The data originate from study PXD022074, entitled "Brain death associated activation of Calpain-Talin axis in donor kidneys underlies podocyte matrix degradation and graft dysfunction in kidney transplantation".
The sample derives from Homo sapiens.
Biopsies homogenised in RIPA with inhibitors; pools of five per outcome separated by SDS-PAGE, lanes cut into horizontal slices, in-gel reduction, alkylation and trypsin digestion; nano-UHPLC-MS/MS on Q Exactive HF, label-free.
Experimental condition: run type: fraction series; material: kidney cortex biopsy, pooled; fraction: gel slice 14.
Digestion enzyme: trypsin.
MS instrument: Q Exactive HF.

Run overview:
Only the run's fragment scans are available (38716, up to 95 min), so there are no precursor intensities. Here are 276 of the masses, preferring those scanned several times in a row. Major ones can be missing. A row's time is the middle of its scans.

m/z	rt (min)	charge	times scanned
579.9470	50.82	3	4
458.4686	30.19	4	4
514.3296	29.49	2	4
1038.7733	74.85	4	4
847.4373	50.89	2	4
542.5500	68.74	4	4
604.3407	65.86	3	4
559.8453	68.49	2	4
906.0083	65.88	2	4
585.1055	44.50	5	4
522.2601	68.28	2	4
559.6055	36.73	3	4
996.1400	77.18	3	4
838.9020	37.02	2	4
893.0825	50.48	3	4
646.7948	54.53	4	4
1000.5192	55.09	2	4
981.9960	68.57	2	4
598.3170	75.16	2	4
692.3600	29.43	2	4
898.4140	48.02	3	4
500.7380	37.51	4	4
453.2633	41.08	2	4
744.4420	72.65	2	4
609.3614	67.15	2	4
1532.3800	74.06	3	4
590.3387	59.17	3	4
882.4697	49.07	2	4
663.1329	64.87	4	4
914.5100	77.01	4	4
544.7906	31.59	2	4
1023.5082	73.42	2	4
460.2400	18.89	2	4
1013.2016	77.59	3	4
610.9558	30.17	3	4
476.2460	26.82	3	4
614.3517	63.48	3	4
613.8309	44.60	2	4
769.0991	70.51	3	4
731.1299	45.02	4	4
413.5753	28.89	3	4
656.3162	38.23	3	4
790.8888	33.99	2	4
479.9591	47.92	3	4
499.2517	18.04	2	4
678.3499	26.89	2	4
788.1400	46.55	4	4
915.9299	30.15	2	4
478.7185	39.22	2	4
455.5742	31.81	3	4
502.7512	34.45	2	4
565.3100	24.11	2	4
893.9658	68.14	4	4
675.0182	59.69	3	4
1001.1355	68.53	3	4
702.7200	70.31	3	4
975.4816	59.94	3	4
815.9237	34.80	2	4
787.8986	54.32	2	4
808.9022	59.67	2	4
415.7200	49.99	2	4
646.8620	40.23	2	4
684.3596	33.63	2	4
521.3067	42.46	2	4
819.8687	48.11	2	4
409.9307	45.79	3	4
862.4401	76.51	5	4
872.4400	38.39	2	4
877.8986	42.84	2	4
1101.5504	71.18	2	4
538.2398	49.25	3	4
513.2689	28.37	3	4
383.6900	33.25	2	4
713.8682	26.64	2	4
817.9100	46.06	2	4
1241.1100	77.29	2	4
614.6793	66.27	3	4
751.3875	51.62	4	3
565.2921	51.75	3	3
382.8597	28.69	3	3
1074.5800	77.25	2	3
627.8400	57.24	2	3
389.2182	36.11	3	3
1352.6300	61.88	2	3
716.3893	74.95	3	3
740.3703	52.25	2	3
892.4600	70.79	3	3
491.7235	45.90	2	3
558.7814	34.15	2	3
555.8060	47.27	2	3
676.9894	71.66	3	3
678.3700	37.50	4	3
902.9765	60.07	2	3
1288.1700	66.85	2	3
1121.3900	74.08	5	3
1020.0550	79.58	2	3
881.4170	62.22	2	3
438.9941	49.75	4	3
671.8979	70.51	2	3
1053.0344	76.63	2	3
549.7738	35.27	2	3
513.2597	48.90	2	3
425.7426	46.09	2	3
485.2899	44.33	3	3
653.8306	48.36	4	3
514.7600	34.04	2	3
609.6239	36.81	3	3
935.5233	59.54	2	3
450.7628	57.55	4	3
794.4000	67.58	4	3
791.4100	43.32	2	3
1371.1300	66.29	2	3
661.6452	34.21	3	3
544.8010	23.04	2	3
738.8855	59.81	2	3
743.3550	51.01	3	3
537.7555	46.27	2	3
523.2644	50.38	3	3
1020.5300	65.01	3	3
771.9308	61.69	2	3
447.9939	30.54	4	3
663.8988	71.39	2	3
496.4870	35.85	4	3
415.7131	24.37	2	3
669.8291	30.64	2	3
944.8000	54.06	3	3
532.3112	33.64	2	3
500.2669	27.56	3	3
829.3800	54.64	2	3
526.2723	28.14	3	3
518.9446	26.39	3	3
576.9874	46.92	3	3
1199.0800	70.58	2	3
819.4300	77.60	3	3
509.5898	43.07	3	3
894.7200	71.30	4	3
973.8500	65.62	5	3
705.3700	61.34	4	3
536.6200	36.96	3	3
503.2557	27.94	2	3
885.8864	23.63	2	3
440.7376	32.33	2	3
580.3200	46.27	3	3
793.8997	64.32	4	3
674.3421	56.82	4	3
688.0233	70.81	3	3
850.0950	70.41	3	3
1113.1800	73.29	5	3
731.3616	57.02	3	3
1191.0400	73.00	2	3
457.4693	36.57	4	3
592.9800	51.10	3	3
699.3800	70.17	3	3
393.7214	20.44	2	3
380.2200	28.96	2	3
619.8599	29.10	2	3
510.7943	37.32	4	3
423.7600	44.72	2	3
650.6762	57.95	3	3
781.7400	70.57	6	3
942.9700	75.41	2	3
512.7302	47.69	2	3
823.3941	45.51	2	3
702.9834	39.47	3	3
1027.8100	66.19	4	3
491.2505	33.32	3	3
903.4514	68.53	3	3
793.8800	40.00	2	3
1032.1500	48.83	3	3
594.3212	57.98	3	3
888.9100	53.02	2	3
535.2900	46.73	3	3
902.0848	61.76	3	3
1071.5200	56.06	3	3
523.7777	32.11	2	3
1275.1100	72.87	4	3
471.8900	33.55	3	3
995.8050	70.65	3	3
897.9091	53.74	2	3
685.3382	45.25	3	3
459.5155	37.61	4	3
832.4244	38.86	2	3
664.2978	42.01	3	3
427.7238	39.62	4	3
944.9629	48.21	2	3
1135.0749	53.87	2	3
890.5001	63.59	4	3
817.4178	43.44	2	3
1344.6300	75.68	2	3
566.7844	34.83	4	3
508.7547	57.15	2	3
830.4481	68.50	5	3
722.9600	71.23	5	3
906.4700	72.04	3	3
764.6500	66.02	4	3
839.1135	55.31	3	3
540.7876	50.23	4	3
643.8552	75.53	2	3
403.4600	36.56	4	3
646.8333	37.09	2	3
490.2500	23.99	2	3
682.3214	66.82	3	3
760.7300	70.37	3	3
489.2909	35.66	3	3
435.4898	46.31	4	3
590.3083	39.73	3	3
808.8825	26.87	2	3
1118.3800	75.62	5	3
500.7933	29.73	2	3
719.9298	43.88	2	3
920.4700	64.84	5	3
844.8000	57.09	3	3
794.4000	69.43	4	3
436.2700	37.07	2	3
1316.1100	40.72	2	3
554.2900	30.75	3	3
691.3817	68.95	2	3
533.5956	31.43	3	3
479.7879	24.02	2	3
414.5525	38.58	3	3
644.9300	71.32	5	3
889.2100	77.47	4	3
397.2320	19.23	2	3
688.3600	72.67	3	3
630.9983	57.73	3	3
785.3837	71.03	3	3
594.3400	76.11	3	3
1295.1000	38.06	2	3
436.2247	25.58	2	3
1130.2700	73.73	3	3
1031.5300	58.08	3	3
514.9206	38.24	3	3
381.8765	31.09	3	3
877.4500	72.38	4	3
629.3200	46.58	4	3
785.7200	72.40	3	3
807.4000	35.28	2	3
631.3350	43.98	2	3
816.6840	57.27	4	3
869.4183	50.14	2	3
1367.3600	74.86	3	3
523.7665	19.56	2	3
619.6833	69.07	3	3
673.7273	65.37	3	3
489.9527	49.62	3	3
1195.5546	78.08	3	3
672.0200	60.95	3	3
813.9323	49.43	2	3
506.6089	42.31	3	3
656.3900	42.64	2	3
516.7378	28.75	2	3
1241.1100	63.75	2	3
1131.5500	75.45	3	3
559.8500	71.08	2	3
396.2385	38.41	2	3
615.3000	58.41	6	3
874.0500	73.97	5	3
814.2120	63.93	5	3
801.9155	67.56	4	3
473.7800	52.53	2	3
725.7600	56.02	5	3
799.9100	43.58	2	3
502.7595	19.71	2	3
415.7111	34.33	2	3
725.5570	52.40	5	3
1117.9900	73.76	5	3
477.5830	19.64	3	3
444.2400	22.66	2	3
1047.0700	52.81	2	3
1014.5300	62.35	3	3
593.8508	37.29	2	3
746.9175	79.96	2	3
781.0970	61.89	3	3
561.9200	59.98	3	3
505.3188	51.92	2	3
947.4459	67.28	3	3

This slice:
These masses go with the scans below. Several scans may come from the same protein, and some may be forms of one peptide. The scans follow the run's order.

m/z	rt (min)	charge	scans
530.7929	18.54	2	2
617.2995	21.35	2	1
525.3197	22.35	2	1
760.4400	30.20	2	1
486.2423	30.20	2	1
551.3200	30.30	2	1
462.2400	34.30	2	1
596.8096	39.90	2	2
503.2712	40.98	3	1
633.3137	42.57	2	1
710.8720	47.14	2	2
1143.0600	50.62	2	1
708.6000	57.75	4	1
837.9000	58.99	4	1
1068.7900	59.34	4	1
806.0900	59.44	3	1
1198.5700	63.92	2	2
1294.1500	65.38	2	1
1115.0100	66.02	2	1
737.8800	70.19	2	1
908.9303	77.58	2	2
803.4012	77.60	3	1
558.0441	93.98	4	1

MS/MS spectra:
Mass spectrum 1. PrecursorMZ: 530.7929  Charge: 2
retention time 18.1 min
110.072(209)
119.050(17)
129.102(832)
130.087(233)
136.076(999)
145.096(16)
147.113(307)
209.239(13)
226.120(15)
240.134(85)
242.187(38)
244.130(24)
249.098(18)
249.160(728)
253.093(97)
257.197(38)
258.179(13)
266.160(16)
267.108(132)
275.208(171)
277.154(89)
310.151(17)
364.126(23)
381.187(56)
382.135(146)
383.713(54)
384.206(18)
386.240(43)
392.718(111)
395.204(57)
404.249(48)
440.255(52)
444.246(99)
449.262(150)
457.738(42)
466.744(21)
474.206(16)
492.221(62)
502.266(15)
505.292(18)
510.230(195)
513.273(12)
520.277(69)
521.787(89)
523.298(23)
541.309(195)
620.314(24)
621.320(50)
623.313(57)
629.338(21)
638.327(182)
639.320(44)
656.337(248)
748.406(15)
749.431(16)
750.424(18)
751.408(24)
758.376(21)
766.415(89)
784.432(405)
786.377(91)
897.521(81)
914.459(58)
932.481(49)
First choice: YLKDHEKK [0.99]
Fragment assignments: Imm-H (110.072) | y1-18 (129.102) | y1-17 (130.087) | Imm-Y (136.076) | y1 (147.113) | int LK (242.187) | int KD (244.130) | int HE-18 (249.098) | a2 (249.160) | int DH (253.093) | y2-18 (257.197) | y2-17 (258.179) | int HE (267.108) | y2 (275.208) | b2 (277.154) | int DHE-18 (364.126) | int KDH (381.187) | int DHE (382.135) | y6-18(2+) (383.713) | y6-17(2+) (384.206) | y3-18 (386.240) | y6(2+) (392.718) | int HEK (395.204) | y3 (404.249) | y7-18(2+) (440.255) | y7(2+) (449.262) | b7(2+) (457.738) | b4-18 (502.266) | int KDHE (510.230) | b4 (520.277) | parent-18(2+) (521.787) | y4-18 (523.298) | y4 (541.309) | y5-18 (638.327) | b5-18 (639.320) | y5 (656.337) | y6-18 (766.415) | y6 (784.432) | b6 (786.377) | y7 (897.521)

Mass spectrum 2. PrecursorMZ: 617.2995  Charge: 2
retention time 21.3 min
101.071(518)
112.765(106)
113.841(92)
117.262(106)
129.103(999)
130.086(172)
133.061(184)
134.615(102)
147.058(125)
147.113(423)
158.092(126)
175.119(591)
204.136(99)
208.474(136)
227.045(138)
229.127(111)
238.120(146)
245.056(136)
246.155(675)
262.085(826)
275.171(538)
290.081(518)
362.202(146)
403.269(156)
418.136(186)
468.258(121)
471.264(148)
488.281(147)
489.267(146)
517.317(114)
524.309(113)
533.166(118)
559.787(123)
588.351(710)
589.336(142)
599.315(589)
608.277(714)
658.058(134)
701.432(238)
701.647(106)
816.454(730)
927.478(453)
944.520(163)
First choice: not identified

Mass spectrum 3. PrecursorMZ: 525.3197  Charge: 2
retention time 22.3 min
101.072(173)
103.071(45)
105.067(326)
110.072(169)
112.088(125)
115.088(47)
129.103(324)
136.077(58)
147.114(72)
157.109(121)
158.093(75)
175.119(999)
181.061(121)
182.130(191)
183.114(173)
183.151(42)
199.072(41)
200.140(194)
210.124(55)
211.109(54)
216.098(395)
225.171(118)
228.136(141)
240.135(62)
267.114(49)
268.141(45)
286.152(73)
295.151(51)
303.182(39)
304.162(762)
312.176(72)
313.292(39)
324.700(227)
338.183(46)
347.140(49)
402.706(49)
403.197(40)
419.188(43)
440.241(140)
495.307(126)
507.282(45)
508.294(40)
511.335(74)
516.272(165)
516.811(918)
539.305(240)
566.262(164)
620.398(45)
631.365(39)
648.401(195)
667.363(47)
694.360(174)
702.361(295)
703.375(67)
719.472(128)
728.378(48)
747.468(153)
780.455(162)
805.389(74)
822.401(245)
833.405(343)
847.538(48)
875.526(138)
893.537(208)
First choice: RILQHVQR [0.99]
Fragment assignments: Imm-Q (101.072) | Imm-H (110.072) | Imm-R-17 (112.088) | y1-18 (157.109) | y1-17 (158.093) | y1 (175.119) | y2-17 (286.152) | y2 (303.182) | b5(2+) (324.700) | b4 (511.335) | parent-17(2+) (516.811) | y4 (539.305) | a5 (620.398) | b5-17 (631.365) | b5 (648.401) | y5 (667.363) | a6 (719.472) | b6 (747.468) | y6 (780.455) | b7 (875.526) | y7 (893.537)

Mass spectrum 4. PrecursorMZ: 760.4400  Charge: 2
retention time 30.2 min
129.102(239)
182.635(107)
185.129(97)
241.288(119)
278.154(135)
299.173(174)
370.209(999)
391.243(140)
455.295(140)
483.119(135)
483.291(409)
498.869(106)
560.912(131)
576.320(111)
First choice: none found

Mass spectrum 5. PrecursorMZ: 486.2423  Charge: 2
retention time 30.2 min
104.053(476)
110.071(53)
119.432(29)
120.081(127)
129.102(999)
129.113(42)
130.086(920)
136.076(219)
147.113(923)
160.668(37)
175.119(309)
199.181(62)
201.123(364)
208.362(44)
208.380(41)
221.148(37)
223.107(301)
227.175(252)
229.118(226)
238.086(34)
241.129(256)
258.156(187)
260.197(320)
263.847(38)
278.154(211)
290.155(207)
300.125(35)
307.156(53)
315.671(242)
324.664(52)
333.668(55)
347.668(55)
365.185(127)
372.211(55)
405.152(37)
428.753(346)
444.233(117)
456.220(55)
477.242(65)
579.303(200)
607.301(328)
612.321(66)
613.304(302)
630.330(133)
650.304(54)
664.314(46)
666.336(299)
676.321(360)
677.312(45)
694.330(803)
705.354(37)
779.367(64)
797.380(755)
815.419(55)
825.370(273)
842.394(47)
First choice: TRWYSMK [0.99]
Fragment assignments: Imm-M (104.053) | y1-18 (129.102) | Imm-R (129.113) | y1-17 (130.086) | Imm-Y (136.076) | y1 (147.113) | b2-17 (241.129) | b2 (258.156) | y2 (278.154) | b5(2+) (347.668) | y3 (365.185) | b3 (444.233) | parent-18(2+) (477.242) | a4 (579.303) | b4 (607.301) | a5 (666.336) | b5-18 (676.321) | b5-17 (677.312) | b5 (694.330) | a6 (797.380) | b6 (825.370)

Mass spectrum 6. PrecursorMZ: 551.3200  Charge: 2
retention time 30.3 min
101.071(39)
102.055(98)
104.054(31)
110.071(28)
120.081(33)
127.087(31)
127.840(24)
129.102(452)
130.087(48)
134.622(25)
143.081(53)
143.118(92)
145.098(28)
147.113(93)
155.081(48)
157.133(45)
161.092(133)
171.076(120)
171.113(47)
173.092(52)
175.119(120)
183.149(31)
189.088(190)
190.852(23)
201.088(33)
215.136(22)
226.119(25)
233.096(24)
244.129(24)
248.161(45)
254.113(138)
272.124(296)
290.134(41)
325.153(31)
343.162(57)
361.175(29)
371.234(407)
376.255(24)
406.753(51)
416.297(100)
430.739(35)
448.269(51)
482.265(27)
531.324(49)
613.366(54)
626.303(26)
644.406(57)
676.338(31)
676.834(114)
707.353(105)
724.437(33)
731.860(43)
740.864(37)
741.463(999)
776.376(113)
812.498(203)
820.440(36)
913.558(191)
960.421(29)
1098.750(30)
First choice: TSTAPLDRLK [0.90]
Fragment assignments: y1-18 (129.102) | y1-17 (130.087) | int TA-28 (145.098) | y1 (147.113) | int TA-18 (155.081) | a2 (161.092) | b2-18 (171.076) | int TA (173.092) | b2 (189.088) | b3-18 (272.124) | b3 (290.134) | b4-18 (343.162) | b4 (361.175) | y6(2+) (371.234) | y7(2+) (406.753) | y3 (416.297) | y8-18(2+) (448.269) | y4 (531.324) | y5 (644.406) | y6-17 (724.437) | y6 (741.463) | y7 (812.498) | y8 (913.558)

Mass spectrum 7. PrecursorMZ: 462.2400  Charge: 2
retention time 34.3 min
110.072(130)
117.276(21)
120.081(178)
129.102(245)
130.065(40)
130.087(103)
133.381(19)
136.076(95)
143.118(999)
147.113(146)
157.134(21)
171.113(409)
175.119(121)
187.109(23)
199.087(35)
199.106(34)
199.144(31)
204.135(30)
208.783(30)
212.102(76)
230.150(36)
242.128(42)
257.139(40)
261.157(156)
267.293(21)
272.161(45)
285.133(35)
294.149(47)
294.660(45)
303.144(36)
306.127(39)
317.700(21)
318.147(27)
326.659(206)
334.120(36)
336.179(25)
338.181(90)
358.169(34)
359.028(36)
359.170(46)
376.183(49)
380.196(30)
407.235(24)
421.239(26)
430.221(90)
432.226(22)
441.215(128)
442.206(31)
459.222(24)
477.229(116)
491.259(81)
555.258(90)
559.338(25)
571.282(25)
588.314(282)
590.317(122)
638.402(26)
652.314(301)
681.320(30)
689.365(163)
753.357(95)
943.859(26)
First choice: GITPNFM[Oxidation]K [0.90]
Fragment assignments: Imm-F (120.081) | y1-18 (129.102) | y1-17 (130.087) | a2 (143.118) | y1 (147.113) | b2 (171.113) | int TP (199.106) | int PN (212.102) | y2-64 (230.150) | b3 (272.161) | y2 (294.149) | y5-64(2+) (294.660) | y5-17(2+) (318.147) | y5(2+) (326.659) | int PNF (359.170) | y3 (441.215) | y4-64 (491.259) | y4 (555.258) | y5-64 (588.314) | y5 (652.314) | y6-64 (689.365) | y6 (753.357)

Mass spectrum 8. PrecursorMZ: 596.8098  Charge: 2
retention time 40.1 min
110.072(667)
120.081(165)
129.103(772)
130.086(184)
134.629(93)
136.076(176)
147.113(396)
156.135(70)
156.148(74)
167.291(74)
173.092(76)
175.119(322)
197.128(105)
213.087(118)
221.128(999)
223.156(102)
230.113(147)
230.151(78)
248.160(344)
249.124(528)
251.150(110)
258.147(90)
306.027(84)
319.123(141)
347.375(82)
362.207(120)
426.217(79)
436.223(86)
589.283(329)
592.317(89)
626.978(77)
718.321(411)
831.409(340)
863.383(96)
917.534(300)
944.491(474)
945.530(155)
First choice: TFLLEYHNR [0.99]
Fragment assignments: Imm-H (110.072) | Imm-F (120.081) | Imm-Y (136.076) | y1 (175.119) | a2 (221.128) | b2 (249.124) | b3 (362.207) | y3 (426.217) | y4 (589.283) | y5 (718.321) | y6 (831.409) | y7 (944.491)

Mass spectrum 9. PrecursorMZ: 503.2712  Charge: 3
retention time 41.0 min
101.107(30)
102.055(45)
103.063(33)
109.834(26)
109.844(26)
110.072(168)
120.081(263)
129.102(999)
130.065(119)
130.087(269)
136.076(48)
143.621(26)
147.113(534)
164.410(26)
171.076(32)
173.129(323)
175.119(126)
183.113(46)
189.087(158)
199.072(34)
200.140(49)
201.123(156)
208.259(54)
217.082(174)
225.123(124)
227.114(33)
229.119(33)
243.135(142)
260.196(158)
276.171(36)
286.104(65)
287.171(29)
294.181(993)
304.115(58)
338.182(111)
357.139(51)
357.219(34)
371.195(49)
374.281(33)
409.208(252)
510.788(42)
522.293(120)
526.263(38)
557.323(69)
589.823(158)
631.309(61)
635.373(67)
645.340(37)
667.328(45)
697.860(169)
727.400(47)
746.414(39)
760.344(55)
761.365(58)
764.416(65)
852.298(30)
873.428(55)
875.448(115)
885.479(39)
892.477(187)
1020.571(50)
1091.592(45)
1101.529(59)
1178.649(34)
First choice: ISESAKQELIDFK [0.99]
Fragment assignments: Imm-K (101.107) | Imm-E (102.055) | Imm-F (120.081) | y1-18 (129.102) | y1-17 (130.087) | y1 (147.113) | a2 (173.129) | b2-18 (183.113) | int SE-28 (189.087) | int SE-18 (199.072) | int AK (200.140) | b2 (201.123) | int SE (217.082) | int EL-18 (225.123) | int ID (229.119) | int EL (243.135) | y2-18 (276.171) | int SES-18 (286.104) | int SAK (287.171) | y2 (294.181) | int SES (304.115) | int QEL (371.195) | y3 (409.208) | y8(2+) (510.788) | y4 (522.293) | y10(2+) (589.823) | y5 (635.373) | y11-18(2+) (645.340) | y12(2+) (697.860) | y6-18 (746.414) | y6 (764.416) | b8 (873.428) | y7-17 (875.448) | y7 (892.477) | y8 (1020.571) | y10 (1178.649)

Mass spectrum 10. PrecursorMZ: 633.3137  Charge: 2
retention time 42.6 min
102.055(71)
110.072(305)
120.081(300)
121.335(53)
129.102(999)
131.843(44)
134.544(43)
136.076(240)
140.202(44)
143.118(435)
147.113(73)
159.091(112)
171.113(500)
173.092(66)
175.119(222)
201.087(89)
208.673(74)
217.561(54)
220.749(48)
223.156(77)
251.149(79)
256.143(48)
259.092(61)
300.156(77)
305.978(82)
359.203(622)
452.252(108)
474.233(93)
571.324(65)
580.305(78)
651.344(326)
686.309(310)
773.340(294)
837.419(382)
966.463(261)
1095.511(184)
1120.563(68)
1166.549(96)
First choice: VAEEWAQGTFK [0.99]
Fragment assignments: Imm-E (102.055) | Imm-F (120.081) | y1-18 (129.102) | a2 (143.118) | y1 (147.113) | Imm-W (159.091) | b2 (171.113) | int AE-28 (173.092) | int AE (201.087) | int EE (259.092) | b3 (300.156) | y4 (452.252) | y5 (580.305) | y6 (651.344) | b6 (686.309) | y7 (837.419) | y8 (966.463) | y9 (1095.511) | y10 (1166.549)

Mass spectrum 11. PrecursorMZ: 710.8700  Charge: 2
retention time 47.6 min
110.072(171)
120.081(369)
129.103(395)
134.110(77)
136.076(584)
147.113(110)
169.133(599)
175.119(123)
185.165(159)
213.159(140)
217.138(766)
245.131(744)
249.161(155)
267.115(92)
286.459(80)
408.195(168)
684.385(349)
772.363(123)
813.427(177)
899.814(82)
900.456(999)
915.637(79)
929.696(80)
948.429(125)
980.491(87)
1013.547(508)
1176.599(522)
First choice: IMYLSEAYFRK [0.99]
Fragment assignments: Imm-F (120.081) | y1-18 (129.103) | Imm-Y (136.076) | y1 (147.113) | a2 (217.138) | b2 (245.131) | b3 (408.195) | y5 (684.385) | y6 (813.427) | y7 (900.456) | y8 (1013.547) | y9 (1176.599)

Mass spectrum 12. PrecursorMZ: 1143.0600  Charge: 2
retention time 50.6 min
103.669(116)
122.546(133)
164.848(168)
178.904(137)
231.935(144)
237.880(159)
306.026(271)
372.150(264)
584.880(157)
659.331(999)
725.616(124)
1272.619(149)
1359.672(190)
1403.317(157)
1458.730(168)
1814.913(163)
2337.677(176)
First choice: DGQAVLENVSEGGKELPGC[Carbamidomethyl]LGR [0.90]
Fragment assignments: b4 (372.150) | y6 (659.331) | y12 (1272.619) | y13 (1359.672) | y14 (1458.730) | y17 (1814.913)

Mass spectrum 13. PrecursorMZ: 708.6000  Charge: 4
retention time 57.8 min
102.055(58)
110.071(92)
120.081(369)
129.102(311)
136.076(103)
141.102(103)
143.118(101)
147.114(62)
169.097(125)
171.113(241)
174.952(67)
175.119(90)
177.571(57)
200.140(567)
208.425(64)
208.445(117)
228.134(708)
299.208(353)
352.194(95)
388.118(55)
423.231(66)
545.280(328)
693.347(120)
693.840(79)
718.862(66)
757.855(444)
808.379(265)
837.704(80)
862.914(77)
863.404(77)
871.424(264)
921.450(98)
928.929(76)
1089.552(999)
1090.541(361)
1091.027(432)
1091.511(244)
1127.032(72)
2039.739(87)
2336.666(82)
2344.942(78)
First choice: NIITHAPN[Deamidated]LDNIELYWNSYNNRR [0.75]; alternatively NIITHAPNLDNIELYWNSYNNRR isolated at M+1 [0.10]; alternatively other [0.15]
Fragment assignments, taking the likeliest candidate: Imm-E (102.055) | Imm-H (110.071) | Imm-Y (136.076) | y1 (175.119) | a2 (200.140) | b2 (228.134) | int ITH (352.194) | int ITHA (423.231) | y10(2+) (693.347) | y11(2+) (757.855) | y13-17(2+) (862.914) | y13(2+) (871.424) | y14(2+) (928.929) | b10 (1090.541) | y17(2+) (1091.511) | y18(2+) (1127.032)

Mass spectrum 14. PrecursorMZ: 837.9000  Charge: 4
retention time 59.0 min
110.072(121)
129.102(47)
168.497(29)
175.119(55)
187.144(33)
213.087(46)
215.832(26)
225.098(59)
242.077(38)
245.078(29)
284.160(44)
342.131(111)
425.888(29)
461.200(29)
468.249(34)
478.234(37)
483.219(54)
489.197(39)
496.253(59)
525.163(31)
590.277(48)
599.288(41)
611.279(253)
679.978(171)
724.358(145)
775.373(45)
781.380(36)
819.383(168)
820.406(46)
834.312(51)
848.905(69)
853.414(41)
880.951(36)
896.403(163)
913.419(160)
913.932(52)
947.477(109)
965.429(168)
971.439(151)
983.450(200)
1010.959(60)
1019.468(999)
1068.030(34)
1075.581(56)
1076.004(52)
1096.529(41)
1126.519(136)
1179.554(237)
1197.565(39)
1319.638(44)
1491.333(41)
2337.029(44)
First choice: HSTGIDIGDSLTIPDEFTEDEKKSGQWWR isolated at M+1 [0.99]
Fragment assignments: Imm-H (110.072) | y1 (175.119) | int PD (213.087) | b2 (225.098) | int DE (245.078) | int PDE (342.131) | b5-18 (478.234) | b10-18(2+) (483.219) | int PDEF (489.197) | b5 (496.253) | b12-18(2+) (590.277) | b12(2+) (599.288) | b6 (611.279) | y16(3+) (679.978) | b7 (724.358) | y12(2+) (775.373) | b8 (781.380) | y6 (819.383) | y13(2+) (848.905) | b9 (896.403) | y14(2+) (913.419) | y7 (947.477) | b10-18 (965.429) | b10 (983.450) | y16-17(2+) (1010.959) | y16(2+) (1019.468) | y8 (1075.581) | y17(2+) (1076.004) | b11 (1096.529) | y18(2+) (1126.519) | b12-18 (1179.554) | b12 (1197.565) | y10 (1319.638)

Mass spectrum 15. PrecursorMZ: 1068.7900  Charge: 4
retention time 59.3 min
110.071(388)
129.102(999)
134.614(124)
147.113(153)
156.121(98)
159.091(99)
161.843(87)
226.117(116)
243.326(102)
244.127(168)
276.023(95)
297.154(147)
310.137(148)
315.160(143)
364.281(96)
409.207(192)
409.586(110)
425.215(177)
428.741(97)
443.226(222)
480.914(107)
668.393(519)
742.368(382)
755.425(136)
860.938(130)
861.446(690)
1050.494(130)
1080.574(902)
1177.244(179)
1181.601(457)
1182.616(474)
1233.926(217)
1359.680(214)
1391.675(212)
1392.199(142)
First choice: ADKQEAVFENLDKPGETQVISYEM[Oxidation]LHVTPPMSPPDVLK isolated at M+3 [0.50]; alternatively other [0.50]
Fragment assignments: Imm-H (110.071) | y1-18 (129.102) | y1 (147.113) | int DK (244.127) | b3-18 (297.154) | int PPD (310.137) | b3 (315.160) | int PPDV (409.207) | b4-18 (425.215) | b4 (443.226) | y6 (668.393) | b7 (742.368) | y7 (755.425) | b19(2+) (1050.494) | y10 (1080.574) | y11 (1181.601)

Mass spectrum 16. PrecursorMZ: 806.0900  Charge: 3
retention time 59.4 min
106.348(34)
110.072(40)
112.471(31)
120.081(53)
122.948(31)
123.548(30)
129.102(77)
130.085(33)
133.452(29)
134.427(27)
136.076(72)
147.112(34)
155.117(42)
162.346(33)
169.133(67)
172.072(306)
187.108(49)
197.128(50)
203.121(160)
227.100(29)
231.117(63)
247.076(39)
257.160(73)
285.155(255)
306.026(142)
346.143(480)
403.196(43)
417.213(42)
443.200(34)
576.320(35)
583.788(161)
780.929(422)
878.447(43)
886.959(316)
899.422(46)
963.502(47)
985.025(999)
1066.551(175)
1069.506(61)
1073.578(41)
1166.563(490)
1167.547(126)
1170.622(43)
First choice: GNIYPVPDSRFPFLGVHFTPR [0.90]
Fragment assignments: Imm-H (110.072) | Imm-F (120.081) | Imm-Y (136.076) | int PV-28 (169.133) | b2 (172.072) | int PV (197.128) | a3 (257.160) | b3 (285.155) | y13(2+) (780.929) | y15-17(2+) (878.447) | y15(2+) (886.959) | y17(2+) (985.025) | y18(2+) (1066.551) | y9 (1073.578) | y10 (1170.622)

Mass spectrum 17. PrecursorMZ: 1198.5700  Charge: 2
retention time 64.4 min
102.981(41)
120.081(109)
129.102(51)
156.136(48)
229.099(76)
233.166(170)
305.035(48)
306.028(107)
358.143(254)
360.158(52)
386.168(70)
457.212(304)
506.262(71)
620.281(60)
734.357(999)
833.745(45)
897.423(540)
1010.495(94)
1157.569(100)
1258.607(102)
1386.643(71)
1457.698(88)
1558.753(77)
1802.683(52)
First choice: FISGSM[Oxidation]AGATAQTFIYPMEVMK [0.90]
Fragment assignments: Imm-F (120.081) | y1-18 (129.102) | int PM (229.099) | a2 (233.166) | int PME (358.143) | int MEV (360.158) | int PMEV (457.212) | y4 (506.262) | y5-17 (620.281) | y6 (734.357) | y7 (897.423) | y8 (1010.495) | y9 (1157.569) | y10 (1258.607) | b14 (1386.643) | y12 (1457.698) | y13 (1558.753)

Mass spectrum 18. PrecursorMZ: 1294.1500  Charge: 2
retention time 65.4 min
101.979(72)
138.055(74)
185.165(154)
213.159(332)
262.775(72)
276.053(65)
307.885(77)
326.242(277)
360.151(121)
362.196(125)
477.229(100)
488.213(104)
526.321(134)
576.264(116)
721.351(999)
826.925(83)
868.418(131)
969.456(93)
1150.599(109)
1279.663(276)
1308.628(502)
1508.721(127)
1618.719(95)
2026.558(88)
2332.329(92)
First choice: VILAEFDYKAEPLETFPFDQSK [0.99]
Fragment assignments: a2 (185.165) | b2 (213.159) | b3 (326.242) | int PFD (360.151) | y3 (362.196) | y4 (477.229) | int PFDQ (488.213) | b5 (526.321) | y6 (721.351) | y7 (868.418) | y8 (969.456) | b10 (1150.599) | b11 (1279.663) | y11 (1308.628) | y13 (1508.721)

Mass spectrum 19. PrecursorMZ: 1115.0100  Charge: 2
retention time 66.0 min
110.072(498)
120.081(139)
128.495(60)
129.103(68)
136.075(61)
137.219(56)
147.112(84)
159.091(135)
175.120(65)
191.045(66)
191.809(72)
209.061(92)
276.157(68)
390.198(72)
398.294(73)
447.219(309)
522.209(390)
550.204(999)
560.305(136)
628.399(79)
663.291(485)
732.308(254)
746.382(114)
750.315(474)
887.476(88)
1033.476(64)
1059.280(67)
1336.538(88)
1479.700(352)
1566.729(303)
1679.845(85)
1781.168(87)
First choice: EGFGHLSPTGTTEFWLGNEK with a sodium ion in place of a proton (+21.982 Da); the site is not settled [0.40]; alternatively other [0.60]
Fragment assignments: Imm-H (110.072) | Imm-F (120.081) | y1-18 (129.103) | y1 (147.112) | Imm-W (159.091) | b2-18 (191.045) | y2 (276.157) | y3 (390.198) | y4 (447.219) | a5 (522.209) | b5 (550.204) | y5 (560.305) | b6 (663.291) | b7-18 (732.308) | y6 (746.382) | b7 (750.315) | y13 (1479.700) | y14 (1566.729) | y15 (1679.845)

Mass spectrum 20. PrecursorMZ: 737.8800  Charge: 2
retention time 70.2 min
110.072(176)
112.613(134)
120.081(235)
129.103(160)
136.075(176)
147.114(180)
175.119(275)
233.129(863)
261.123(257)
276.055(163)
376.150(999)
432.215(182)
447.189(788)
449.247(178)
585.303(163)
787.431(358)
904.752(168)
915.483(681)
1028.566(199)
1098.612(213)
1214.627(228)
First choice: [Delta:H(2)C(2)]-YADALQEIIQER [0.85]; alternatively other [0.15]
Fragment assignments: Imm-Y (136.075) | y1 (175.119) | a2 (233.129) | b2 (261.123) | b3 (376.150) | y3 (432.215) | b4 (447.189) | y7-18(2+) (449.247) | y6 (787.431) | y7 (915.483) | y8 (1028.566) | y10 (1214.627)

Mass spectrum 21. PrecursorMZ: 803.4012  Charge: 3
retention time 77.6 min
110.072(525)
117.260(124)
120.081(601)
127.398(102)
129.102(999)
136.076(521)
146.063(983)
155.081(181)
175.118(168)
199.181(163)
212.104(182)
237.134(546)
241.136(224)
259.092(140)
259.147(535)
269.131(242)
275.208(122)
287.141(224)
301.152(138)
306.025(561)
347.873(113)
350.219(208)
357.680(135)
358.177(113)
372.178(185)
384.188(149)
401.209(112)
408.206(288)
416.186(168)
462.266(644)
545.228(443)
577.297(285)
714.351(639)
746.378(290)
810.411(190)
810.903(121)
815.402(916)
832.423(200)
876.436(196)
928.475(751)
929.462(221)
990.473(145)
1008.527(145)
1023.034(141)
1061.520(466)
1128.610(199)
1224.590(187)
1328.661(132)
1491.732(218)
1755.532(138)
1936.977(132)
First choice: [Delta:H(2)C(2)]-M[Oxidation]LEEIMKYEASILTHDSSIR [0.80]; alternatively other [0.20]
Fragment assignments: Imm-H (110.072) | Imm-Y (136.076) | a1 (146.063) | y1 (175.118) | int EE (259.092) | a2 (259.147) | b2-18 (269.131) | b2 (287.141) | y6(2+) (357.680) | int LEE (372.178) | y7(2+) (408.206) | b3 (416.186) | y4 (462.266) | b4 (545.228) | y5 (577.297) | y6 (714.351) | y13(2+) (746.378) | y14(2+) (810.411) | y7 (815.402) | y8 (928.475) | y18(2+) (1061.520) | y10 (1128.610) | y12 (1328.661) | y13 (1491.732)

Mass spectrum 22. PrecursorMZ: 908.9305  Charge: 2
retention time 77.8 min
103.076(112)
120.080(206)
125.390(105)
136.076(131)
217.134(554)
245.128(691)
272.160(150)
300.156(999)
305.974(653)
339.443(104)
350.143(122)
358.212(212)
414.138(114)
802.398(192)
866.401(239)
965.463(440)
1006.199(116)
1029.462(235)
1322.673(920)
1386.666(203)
First choice: ADLMPFLYWNMM[Oxidation]LR [0.45]; alternatively ADLMPFLYWNM[Oxidation]MLR [0.45]
Fragment assignments, taking the likeliest candidate: Imm-F (120.080) | Imm-Y (136.076) | a3 (272.160) | b3 (300.156) | int PFL (358.212) | y6-64 (802.398) | y6 (866.401) | y7-64 (965.463) | y7 (1029.462) | y10-64 (1322.673) | y10 (1386.666)

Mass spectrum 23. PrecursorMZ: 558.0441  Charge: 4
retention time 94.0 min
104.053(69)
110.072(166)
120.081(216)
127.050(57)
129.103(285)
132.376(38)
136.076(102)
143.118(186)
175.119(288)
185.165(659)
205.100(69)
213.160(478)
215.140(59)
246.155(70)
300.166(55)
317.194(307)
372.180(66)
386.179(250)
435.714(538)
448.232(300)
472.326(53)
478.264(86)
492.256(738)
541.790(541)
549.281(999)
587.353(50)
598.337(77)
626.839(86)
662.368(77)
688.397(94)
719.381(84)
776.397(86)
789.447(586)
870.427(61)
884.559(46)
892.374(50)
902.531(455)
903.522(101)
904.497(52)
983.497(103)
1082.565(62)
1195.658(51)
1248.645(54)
First choice: ARNHYEVLVLGGGSGGITMAAR [0.99]
Fragment assignments: Imm-M (104.053) | Imm-H (110.072) | Imm-Y (136.076) | y1 (175.119) | int VL-28 (185.165) | int VL (213.160) | int IT (215.140) | y2 (246.155) | y3-17 (300.166) | y3 (317.194) | b6(2+) (386.179) | b7(2+) (435.714) | y4 (448.232) | b8(2+) (492.256) | b9(2+) (541.790) | y5 (549.281) | b10(2+) (598.337) | b11(2+) (626.839) | y6 (662.368) | y7 (719.381) | y8 (776.397) | b7 (870.427) | b8 (983.497) | b9 (1082.565) | b10 (1195.658)

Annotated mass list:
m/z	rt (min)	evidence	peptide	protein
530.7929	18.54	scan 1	YLKDHEKK	SLC25A24
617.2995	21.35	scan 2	no label	-
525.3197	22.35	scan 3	RILQHVQR	RENBP
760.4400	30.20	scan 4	no label	-
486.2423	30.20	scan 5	TRWYSMK	FGG
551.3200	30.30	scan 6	TSTAPLDRLK	SLC25A24
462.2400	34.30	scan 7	GITPNFM[Oxidation]K	SLC25A24
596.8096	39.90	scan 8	TFLLEYHNR	SNX6
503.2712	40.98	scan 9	ISESAKQELIDFK	SNX6
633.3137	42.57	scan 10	VAEEWAQGTFK	ASL
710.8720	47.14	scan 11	IMYLSEAYFRK	SQOR
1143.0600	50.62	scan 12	DGQAVLENVSEGGKELPGC[Carbamidomethyl]LGR	RENBP
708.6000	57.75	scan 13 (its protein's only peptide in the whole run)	NIITHAPN[Deamidated]LDNIELYWNSYNNRR (uncertain)	NDRG2 (rests on one peptide)
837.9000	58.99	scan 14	HSTGIDIGDSLTIPDEFTEDEKKSGQWWR isolated at M+1	SLC25A24
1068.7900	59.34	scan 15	ADKQEAVFENLDKPGETQVISYEM[Oxidation]LHVTPPMSPPDVLK isolated at M+3 (uncertain)	SQOR, if the peptide is right
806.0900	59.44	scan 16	GNIYPVPDSRFPFLGVHFTPR	L2HGDH
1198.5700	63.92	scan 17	FISGSM[Oxidation]AGATAQTFIYPMEVMK	SLC25A24
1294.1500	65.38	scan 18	VILAEFDYKAEPLETFPFDQSK	SQOR
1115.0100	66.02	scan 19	EGFGHLSPTGTTEFWLGNEK with a sodium ion in place of a proton (+21.982 Da) (unlocalised) (only a guess)	FGG, if the peptide is right
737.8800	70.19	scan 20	[Delta:H(2)C(2)]-YADALQEIIQER	SQOR
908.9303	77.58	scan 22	ADLMPFLYWNMM[Oxidation]LR (site uncertain)	SQOR
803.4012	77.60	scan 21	[Delta:H(2)C(2)]-M[Oxidation]LEEIMKYEASILTHDSSIR (uncertain)	FGG, if the peptide is right
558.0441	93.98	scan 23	ARNHYEVLVLGGGSGGITMAAR	SQOR

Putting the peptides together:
- Scans 1, 6, 7, 14 and 17: 5 peptides of Mitochondrial adenyl nucleotide antiporter SLC25A24 (SLC25A24, Q6NUK1). These scans cover residues 83-90, 168-196, 210-219, 292-313 and 446-453 of its 477 residues.
- Scans 3 and 12: 2 peptides of N-acylglucosamine 2-epimerase (RENBP, P51606). These scans cover residues 223-252 of its 427 residues.
- Scans 8 and 9: 2 peptides of Sorting nexin-6 (SNX6, Q9UNH7). These scans cover residues 215-223 and 354-366 of its 406 residues.
- Scans 11, 18, 20, 22 and 23: 5 peptides of Sulfide:quinone oxidoreductase, mitochondrial (SQOR, Q9Y6N5). These scans cover residues 40-61, 208-218, 242-253, 388-409 and 419-432 of its 450 residues. Scan 15 may belong here too.